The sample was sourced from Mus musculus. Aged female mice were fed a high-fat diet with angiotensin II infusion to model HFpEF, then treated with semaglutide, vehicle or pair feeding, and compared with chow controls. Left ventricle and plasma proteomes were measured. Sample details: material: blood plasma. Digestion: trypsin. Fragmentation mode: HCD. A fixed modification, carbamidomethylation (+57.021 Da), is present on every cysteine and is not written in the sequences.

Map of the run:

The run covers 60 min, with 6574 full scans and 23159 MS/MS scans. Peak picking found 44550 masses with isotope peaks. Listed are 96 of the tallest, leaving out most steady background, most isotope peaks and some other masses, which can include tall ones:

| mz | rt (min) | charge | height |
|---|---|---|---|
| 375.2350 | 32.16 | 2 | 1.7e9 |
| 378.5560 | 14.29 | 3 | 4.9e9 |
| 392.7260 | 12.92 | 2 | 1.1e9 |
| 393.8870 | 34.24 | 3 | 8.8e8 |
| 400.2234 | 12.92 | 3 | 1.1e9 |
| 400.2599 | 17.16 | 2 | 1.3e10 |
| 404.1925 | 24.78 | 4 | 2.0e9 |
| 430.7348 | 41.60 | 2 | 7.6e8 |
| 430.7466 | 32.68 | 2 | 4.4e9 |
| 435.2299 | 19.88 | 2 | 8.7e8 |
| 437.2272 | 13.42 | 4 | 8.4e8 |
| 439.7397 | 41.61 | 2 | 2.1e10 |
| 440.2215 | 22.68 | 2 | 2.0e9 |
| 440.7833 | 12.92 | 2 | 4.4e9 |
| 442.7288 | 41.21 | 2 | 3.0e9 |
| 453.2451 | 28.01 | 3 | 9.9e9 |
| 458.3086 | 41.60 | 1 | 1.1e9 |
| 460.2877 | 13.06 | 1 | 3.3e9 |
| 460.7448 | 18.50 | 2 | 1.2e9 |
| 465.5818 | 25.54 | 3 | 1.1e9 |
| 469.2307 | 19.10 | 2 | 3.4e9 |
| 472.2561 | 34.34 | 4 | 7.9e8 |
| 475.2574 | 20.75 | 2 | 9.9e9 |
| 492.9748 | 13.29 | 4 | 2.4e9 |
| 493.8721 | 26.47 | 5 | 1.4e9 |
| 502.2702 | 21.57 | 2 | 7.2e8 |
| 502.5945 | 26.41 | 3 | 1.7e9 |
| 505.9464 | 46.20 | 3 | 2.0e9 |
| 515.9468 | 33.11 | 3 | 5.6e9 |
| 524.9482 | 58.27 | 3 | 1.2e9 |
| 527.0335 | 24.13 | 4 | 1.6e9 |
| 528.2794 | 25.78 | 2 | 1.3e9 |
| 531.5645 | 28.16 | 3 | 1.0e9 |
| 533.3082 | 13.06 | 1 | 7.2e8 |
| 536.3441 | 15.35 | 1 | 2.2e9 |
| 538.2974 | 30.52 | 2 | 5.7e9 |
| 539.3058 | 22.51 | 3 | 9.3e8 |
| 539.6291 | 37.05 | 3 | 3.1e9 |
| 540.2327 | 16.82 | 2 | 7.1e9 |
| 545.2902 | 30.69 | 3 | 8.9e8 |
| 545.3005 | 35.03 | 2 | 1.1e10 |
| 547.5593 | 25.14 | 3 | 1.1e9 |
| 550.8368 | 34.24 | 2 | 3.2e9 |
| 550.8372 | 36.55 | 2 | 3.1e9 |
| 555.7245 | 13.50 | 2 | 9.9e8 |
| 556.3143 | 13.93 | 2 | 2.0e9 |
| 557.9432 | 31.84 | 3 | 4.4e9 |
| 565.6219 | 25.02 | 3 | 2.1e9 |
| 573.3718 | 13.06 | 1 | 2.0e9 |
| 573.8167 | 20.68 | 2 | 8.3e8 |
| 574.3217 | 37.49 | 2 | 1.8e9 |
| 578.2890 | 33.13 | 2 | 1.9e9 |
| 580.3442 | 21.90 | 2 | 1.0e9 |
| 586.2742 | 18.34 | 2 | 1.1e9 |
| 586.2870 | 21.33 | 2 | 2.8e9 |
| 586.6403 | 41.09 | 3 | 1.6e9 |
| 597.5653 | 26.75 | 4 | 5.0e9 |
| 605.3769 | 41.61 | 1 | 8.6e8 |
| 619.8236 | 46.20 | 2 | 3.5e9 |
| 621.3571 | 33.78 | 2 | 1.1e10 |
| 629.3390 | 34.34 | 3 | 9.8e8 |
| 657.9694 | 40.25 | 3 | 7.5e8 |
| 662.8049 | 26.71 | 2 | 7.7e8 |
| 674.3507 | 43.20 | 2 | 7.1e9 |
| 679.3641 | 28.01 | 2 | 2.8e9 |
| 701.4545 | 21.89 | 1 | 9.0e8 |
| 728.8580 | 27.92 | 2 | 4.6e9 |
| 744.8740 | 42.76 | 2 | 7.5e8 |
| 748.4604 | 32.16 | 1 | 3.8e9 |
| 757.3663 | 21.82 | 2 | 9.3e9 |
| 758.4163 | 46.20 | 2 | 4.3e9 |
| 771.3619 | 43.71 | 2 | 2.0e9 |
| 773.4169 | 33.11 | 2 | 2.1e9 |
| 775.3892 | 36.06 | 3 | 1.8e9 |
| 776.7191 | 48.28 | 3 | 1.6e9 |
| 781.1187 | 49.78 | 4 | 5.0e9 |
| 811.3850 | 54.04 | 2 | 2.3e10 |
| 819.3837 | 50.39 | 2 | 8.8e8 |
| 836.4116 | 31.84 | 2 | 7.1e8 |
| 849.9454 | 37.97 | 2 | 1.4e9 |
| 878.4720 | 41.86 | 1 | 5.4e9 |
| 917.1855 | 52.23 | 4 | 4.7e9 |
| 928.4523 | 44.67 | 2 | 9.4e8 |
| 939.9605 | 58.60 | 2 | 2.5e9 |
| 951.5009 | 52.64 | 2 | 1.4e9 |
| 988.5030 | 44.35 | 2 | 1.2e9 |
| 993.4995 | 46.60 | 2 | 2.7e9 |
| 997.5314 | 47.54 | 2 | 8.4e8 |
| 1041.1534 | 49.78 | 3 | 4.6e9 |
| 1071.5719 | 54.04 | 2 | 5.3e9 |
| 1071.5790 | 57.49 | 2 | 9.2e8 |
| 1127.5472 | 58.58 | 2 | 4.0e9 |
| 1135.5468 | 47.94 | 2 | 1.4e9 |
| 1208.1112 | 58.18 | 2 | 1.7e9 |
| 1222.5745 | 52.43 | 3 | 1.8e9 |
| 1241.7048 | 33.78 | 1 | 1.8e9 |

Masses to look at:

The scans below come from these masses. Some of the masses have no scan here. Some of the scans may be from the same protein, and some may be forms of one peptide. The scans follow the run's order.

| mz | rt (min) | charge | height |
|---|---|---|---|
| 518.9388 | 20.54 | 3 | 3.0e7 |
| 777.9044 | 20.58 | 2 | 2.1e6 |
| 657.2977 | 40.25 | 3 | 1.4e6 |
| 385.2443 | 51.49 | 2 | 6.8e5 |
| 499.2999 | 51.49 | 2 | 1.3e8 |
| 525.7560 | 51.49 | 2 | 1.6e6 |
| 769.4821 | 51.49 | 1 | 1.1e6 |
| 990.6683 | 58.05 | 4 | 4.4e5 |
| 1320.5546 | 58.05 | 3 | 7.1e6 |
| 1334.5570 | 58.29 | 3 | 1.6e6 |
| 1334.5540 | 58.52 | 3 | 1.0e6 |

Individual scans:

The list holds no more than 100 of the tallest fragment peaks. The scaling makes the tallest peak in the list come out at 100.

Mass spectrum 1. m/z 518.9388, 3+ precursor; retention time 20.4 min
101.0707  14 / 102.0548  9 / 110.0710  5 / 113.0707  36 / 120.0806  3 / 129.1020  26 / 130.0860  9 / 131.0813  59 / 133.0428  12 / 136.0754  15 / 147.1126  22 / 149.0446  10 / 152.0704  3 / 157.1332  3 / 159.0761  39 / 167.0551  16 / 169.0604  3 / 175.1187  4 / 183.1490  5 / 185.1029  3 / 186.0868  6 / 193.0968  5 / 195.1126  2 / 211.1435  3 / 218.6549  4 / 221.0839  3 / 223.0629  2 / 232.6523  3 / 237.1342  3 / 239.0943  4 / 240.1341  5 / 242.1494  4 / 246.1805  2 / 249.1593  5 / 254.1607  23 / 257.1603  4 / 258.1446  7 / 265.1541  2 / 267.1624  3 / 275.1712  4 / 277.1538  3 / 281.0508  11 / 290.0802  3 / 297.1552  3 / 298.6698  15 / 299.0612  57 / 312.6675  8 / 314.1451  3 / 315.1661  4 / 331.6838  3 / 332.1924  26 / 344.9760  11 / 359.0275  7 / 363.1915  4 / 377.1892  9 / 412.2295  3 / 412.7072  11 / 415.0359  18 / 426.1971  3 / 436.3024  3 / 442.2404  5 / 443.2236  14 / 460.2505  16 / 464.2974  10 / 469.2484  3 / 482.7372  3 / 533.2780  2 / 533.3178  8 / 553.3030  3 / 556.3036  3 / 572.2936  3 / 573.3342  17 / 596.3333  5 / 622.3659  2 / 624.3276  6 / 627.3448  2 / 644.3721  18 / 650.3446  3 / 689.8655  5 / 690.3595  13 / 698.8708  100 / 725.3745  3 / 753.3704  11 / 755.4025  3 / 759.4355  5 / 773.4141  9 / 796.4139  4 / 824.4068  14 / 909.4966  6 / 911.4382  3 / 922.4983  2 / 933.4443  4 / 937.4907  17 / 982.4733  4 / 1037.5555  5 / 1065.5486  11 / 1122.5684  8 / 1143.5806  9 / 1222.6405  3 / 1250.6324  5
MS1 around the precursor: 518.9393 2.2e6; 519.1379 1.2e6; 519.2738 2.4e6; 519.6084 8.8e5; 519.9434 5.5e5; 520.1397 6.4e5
Peak identities:
147.1126 → y1 +K
275.1712 → y2 +Q
332.1924 → y3 +G
460.2505 → y4 +Q
573.3342 → y5 +L
644.3721 → y6 +A
773.4141 → y7 +E
933.4443 → y8 +C
1143.5806 → y10 +PL
572.2936 → y10^2
650.3446 → y11^2 +R
698.8708 → y12^2 +P
159.0761 → b2 +GT
412.2295 → b4 +PR
622.3659 → b6 +PL
911.4382 → b8 +CE
982.4733 → b9 +A
129.1020 → y1-H2O
130.0860 → y1-NH3
257.1603 → y2-H2O
258.1446 → y2-NH3
315.1661 → y3-NH3
442.2404 → y4-H2O
443.2236 → y4-NH3
556.3036 → y5-NH3
627.3448 → y6-NH3
755.4025 → y7-H2O
689.8655 → y12-H2O^2
690.3595 → y12-NH3^2
482.7372 → b9-H2O^2
131.0813 → a2
183.1490 → int. PL-CO
186.0868 → int. QG
211.1435 → int. PL
242.1494 → int. LQ
254.1607 → int. PR
290.0802 → int. CE
314.1451 → int. QGQ
464.2974 → int. PRPL
624.3276 → int. PRPLC
753.3704 → int. PRPLCE
101.0707 → imm Q
102.0548 → imm E
133.0428 → imm C(cam)
First choice: GTPRPLCEALQGQK
Estimated probability: 99%

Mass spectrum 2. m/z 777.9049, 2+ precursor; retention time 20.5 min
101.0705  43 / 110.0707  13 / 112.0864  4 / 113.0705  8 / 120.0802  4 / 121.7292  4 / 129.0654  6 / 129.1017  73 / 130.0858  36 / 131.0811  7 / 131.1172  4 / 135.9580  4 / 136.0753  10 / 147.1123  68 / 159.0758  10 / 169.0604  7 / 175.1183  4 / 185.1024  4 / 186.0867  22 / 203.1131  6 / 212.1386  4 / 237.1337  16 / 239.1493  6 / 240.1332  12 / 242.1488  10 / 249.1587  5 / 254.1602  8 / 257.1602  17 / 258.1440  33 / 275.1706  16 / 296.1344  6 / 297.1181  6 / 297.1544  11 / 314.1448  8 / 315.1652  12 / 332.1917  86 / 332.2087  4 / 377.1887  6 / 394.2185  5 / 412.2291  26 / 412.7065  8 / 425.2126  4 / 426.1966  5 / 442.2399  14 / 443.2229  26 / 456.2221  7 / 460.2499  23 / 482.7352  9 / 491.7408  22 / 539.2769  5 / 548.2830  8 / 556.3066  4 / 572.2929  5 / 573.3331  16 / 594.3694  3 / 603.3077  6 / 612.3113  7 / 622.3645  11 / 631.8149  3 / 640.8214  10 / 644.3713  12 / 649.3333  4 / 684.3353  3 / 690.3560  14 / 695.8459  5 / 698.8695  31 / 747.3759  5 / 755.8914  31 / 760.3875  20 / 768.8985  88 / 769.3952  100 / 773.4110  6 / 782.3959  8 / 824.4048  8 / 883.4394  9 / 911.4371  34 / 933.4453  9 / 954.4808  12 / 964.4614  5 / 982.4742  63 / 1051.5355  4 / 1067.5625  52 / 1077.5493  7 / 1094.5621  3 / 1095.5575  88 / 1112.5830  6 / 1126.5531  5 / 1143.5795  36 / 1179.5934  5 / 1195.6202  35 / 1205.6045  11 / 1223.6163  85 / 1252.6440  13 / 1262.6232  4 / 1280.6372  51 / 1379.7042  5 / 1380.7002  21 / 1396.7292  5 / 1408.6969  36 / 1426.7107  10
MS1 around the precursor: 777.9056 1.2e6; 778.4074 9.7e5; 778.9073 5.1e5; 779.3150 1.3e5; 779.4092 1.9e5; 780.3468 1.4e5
The same neutral mass as scan 1, at another charge and at about the same time. Shared peaks include scan 1's y4, y5, y6, y7, y8, y10, y10^2 and y12^2.
Peak identities:
147.1123 → y1 +K
275.1706 → y2 +Q
332.1917 → y3 +G
460.2499 → y4 +Q
573.3331 → y5 +L
644.3713 → y6 +A
773.4110 → y7 +E
933.4453 → y8 +C
1143.5795 → y10 +PL
572.2929 → y10^2
1396.7292 → y12 +PR
698.8695 → y12^2
159.0758 → b2 +GT
412.2291 → b4 +PR
622.3645 → b6 +PL
782.3959 → b7 +C
911.4371 → b8 +E
456.2221 → b8^2
982.4742 → b9 +A
491.7408 → b9^2
1095.5575 → b10 +L
548.2830 → b10^2
1223.6163 → b11 +Q
612.3113 → b11^2
1280.6372 → b12 +G
640.8214 → b12^2
1408.6969 → b13 +Q
129.1017 → y1-H2O
130.0858 → y1-NH3
257.1602 → y2-H2O
258.1440 → y2-NH3
315.1652 → y3-NH3
442.2399 → y4-H2O
443.2229 → y4-NH3
556.3066 → y5-NH3
1126.5531 → y10-NH3
1379.7042 → y12-NH3
690.3560 → y12-NH3^2
394.2185 → b4-H2O
964.4614 → b9-H2O
482.7352 → b9-H2O^2
1077.5493 → b10-H2O
539.2769 → b10-H2O^2
1205.6045 → b11-H2O
603.3077 → b11-H2O^2
1262.6232 → b12-H2O
631.8149 → b12-H2O^2
695.8459 → b13-H2O^2
131.0811 → a2
594.3694 → a6
883.4394 → a8
954.4808 → a9
1067.5625 → a10
1195.6202 → a11
1252.6440 → a12
1380.7002 → a13
768.8985 → p-H2O^2
769.3952 → p-NH3^2
186.0867 → int. QG
242.1488 → int. LQ
254.1602 → int. PR
314.1448 → int. QGQ
684.3353 → int. PLCEAL
101.0705 → imm Q
112.0864 → imm R-NH3
First choice: GTPRPLCEALQGQK
Estimated probability: 99%

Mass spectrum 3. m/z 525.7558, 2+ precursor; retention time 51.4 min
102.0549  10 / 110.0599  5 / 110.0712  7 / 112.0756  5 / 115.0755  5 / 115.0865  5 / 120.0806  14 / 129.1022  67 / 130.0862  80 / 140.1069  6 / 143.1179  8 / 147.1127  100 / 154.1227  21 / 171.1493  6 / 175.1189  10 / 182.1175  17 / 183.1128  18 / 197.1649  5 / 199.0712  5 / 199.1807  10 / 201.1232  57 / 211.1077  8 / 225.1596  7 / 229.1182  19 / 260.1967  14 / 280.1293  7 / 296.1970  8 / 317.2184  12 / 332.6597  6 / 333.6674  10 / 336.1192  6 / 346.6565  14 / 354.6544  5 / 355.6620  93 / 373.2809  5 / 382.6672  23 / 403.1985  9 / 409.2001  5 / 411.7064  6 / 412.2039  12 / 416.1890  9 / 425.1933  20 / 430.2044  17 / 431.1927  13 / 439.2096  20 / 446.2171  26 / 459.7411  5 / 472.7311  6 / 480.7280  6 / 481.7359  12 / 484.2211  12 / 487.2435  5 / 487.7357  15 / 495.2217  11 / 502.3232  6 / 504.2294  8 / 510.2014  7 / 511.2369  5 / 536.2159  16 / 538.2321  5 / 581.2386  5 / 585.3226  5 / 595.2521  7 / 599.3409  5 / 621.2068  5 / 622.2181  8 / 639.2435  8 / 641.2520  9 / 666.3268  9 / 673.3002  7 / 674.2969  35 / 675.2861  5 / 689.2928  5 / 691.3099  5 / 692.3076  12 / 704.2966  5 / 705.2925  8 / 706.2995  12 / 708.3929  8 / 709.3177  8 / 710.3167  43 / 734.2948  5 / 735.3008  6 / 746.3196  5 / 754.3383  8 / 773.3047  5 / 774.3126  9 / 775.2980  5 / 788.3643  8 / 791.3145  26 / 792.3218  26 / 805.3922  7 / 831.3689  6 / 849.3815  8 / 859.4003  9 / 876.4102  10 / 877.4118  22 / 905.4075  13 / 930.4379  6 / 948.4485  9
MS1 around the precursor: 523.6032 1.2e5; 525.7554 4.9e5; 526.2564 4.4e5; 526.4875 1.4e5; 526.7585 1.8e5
Peak identities:
147.1127 → y1 +K
260.1967 → y2 +I
317.2184 → y3 +G
229.1182 → b2 +DI
621.2068 → b5 +LPE[+52.9115]
734.2948 → b6 +L
791.3145 → b7 +G
129.1022 → y1-H2O
130.0862 → y1-NH3
211.1077 → b2-H2O
773.3047 → b7-H2O
201.1232 → a2
706.2995 → a6
792.3218 → b7 iso1
First choice: DILPELGIK plus an iron(III) ion in place of three protons (+52.911 Da), site not determined
Estimated probability: 90%

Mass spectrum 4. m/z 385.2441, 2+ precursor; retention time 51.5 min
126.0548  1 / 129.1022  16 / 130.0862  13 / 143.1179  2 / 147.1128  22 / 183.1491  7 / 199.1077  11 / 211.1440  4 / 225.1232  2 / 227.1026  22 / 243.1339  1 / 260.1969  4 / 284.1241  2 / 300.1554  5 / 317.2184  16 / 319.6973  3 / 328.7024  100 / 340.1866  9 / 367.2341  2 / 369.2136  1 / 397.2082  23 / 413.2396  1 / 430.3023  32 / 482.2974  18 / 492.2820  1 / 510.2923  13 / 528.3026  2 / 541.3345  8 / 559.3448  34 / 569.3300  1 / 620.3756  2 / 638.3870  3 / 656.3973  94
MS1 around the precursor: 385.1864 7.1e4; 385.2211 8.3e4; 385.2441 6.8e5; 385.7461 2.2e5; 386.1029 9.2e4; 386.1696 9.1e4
Against scan 3, this peptide measures about 281.02 Da lighter. The two peak together, so the shorter may have broken off the longer in the ion source. The peaks in common include scan 3's y1, y2 and y3. Shifted by that mass: scan 3's b5 to 340.1866 (b3 here), b7 to 510.2923 (b5 here).
Peak identities:
147.1128 → y1 +K
260.1969 → y2 +I
317.2184 → y3 +G
430.3023 → y4 +L
559.3448 → y5 +E
656.3973 → y6 +P
328.7024 → y6^2
211.1440 → b2 +LP
340.1866 → b3 +E
510.2923 → b5 +LG
129.1022 → y1-H2O
130.0862 → y1-NH3
541.3345 → y5-H2O
638.3870 → y6-H2O
319.6973 → y6-H2O^2
492.2820 → b5-H2O
183.1491 → a2
482.2974 → a5
199.1077 → int. PE-CO
225.1232 → int. EL-H2O
227.1026 → int. PE
243.1339 → int. EL
300.1554 → int. ELG
397.2082 → int. PELG
413.2396 → int. ELGI
First choice: LPELGIK
Estimated probability: 99%

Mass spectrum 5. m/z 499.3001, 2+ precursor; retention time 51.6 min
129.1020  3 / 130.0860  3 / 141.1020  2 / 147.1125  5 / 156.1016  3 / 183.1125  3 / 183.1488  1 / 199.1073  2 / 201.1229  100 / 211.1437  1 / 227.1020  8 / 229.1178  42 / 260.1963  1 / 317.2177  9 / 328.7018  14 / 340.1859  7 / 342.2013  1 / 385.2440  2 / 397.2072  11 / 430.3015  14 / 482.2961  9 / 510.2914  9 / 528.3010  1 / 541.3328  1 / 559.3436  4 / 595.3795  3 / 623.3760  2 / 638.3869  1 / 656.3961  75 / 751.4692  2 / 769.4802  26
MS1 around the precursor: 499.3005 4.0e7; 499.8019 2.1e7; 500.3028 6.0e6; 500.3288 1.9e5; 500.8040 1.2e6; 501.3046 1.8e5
Against scan 3, the neutral mass is about 52.91 Da lighter. Recurring here: that scan's b2, y1, y2 and y3.
Peak identities:
147.1125 → y1 +K
260.1963 → y2 +I
317.2177 → y3 +G
430.3015 → y4 +L
559.3436 → y5 +E
656.3961 → y6 +P
328.7018 → y6^2
769.4802 → y7 +L
385.2440 → y7^2
229.1178 → b2 +DI
342.2013 → b3 +L
129.1020 → y1-H2O
130.0860 → y1-NH3
541.3328 → y5-H2O
638.3869 → y6-H2O
751.4692 → y7-H2O
201.1229 → a2
183.1488 → int. LP-CO
199.1073 → int. PE-CO
211.1437 → int. LP
227.1020 → int. PE
340.1859 → int. LPE
397.2072 → int. PELG
510.2914 → int. PELGI
First choice: DILPELGIK
Estimated probability: 99%

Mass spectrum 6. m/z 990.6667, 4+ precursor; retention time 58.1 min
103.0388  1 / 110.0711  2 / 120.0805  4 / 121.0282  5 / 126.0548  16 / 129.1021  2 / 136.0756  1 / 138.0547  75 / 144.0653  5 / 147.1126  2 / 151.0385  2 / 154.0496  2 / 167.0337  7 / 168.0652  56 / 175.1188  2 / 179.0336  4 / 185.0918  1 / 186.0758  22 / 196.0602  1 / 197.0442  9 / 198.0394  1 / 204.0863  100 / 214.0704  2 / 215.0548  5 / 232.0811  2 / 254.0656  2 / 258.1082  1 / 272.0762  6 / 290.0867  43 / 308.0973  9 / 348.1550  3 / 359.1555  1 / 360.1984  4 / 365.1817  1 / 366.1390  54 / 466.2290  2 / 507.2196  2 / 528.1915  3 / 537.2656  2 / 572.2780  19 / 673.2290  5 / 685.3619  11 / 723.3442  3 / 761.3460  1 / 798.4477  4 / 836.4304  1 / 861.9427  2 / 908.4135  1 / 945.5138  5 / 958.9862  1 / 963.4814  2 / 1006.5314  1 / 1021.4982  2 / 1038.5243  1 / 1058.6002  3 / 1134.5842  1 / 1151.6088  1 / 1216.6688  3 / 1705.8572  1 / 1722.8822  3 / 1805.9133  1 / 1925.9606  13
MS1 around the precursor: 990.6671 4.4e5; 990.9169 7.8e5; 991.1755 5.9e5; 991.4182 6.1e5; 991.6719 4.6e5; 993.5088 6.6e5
Peak identities:
175.1188 → y1 +R
360.1984 → y3 +QG
572.2780 → y5 +PD
685.3619 → y6 +L
798.4477 → y7 +I
945.5138 → y8 +F
1058.6002 → y9 +L
1216.6688 → y11 +SA
507.2196 → b5
1038.5243 → b10
1151.6088 → b11 +L
761.3460 → b8-NH3
908.4135 → b9-NH3
1021.4982 → b10-NH3
1134.5842 → b11-NH3
138.0547 → HexNAc fragment oxonium
144.0653 → HexNAc fragment oxonium
168.0652 → HexNAc-2H2O oxonium
186.0758 → HexNAc-H2O oxonium
204.0863 → HexNAc oxonium
290.0867 → NeuGc-H2O oxonium
308.0973 → NeuGc oxonium
366.1390 → HexHexNAc oxonium
528.1915 → Hex2HexNAc oxonium
861.9427 → Y0^2
963.4814 → Y1^2
1722.8822 → Y0
1925.9606 → Y1
120.0805 → imm F
136.0756 → imm Y
First choice: YTGN[+2236.7623]ASALFILPDQGR
Estimated probability: 90%

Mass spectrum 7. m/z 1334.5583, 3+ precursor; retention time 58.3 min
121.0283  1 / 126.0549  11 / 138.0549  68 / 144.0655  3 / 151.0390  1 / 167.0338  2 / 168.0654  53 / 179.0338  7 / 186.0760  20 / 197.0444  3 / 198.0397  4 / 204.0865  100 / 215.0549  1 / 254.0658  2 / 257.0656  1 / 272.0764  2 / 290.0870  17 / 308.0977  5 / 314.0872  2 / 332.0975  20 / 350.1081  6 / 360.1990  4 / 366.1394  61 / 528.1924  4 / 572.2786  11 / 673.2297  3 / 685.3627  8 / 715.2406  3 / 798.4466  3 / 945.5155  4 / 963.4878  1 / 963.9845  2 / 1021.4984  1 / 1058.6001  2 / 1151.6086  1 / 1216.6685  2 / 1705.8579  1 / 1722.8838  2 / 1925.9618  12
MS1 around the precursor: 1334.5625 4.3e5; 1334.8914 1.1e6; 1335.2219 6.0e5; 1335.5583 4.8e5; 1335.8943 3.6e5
Peak identities:
360.1990 → y3 +QGR
572.2786 → y5 +PD
685.3627 → y6 +L
798.4466 → y7 +I
945.5155 → y8 +F
1058.6001 → y9 +L
1216.6685 → y11 +SA
1151.6086 → b11
1021.4984 → b10-NH3
138.0549 → HexNAc fragment oxonium
144.0655 → HexNAc fragment oxonium
168.0654 → HexNAc-2H2O oxonium
186.0760 → HexNAc-H2O oxonium
204.0865 → HexNAc oxonium
290.0870 → NeuGc-H2O oxonium
308.0977 → NeuGc oxonium
366.1394 → HexHexNAc oxonium
528.1924 → Hex2HexNAc oxonium
963.4878 → Y1^2
1722.8838 → Y0
1925.9618 → Y1
963.9845 → Y1^2 iso1
First choice: YTGN[+2277.7888]ASALFILPDQGR as its M+1 isotope
Estimated probability: 90%

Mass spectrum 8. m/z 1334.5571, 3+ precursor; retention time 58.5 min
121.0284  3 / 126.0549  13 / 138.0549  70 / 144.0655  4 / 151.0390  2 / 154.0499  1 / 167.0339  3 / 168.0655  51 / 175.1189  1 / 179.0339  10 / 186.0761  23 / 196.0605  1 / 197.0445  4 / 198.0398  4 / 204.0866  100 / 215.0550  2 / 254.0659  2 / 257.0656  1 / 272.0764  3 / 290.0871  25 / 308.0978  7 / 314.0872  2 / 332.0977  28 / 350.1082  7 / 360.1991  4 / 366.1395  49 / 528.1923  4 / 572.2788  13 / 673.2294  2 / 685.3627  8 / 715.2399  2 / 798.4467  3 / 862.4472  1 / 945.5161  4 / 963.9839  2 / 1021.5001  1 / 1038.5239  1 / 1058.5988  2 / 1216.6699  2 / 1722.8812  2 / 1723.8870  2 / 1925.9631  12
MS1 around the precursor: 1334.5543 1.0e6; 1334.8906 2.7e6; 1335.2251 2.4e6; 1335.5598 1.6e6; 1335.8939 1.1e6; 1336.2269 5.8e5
Peak identities:
175.1189 → y1 +R
360.1991 → y3 +QG
572.2788 → y5 +PD
685.3627 → y6 +L
798.4467 → y7 +I
945.5161 → y8 +F
1058.5988 → y9 +L
1216.6699 → y11 +SA
1038.5239 → b10
1021.5001 → b10-NH3
138.0549 → HexNAc fragment oxonium
144.0655 → HexNAc fragment oxonium
168.0655 → HexNAc-2H2O oxonium
186.0761 → HexNAc-H2O oxonium
204.0866 → HexNAc oxonium
290.0871 → NeuGc-H2O oxonium
308.0978 → NeuGc oxonium
366.1395 → HexHexNAc oxonium
528.1923 → Hex2HexNAc oxonium
1722.8812 → Y0
1925.9631 → Y1
1723.8870 → Y0 iso1
First choice: YTGN[+2277.7888]ASALFILPDQGR as its M+1 isotope
Estimated probability: 90%

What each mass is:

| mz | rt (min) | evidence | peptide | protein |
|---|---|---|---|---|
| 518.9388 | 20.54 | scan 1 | GTPRPLCEALQGQK | Cfp |
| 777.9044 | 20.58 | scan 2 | GTPRPLCEALQGQK | Cfp |
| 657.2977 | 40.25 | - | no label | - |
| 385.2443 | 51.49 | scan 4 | LPELGIK | Serpina3m (or a close relative) |
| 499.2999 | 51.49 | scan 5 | DILPELGIK | Serpina3m (or a close relative) |
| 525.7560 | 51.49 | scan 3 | DILPELGIK + an iron(III) ion in place of three protons (+52.911 Da) (site open) | Serpina3m (or a close relative) |
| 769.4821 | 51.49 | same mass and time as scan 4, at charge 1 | LPELGIK | Serpina3m (or a close relative) |
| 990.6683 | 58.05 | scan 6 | YTGN[+2236.7623]ASALFILPDQGR | Serpina3m (or a close relative) |
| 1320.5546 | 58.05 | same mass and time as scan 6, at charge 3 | YTGN[+2236.7623]ASALFILPDQGR | Serpina3m (or a close relative) |
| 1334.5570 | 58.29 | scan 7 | YTGN[+2277.7888]ASALFILPDQGR as its M+1 isotope | Serpina3m (or a close relative) |
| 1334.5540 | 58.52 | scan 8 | YTGN[+2277.7888]ASALFILPDQGR as its M+1 isotope | Serpina3m (or a close relative) |

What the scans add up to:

- Scans 3, 4, 5, 6, 7 and 8: 3 peptides of Serine protease inhibitor A3M (Serpina3m, Q03734). These scans cover residues 266-281 and 324-332 of its 418 residues. Each could also come from a close relative.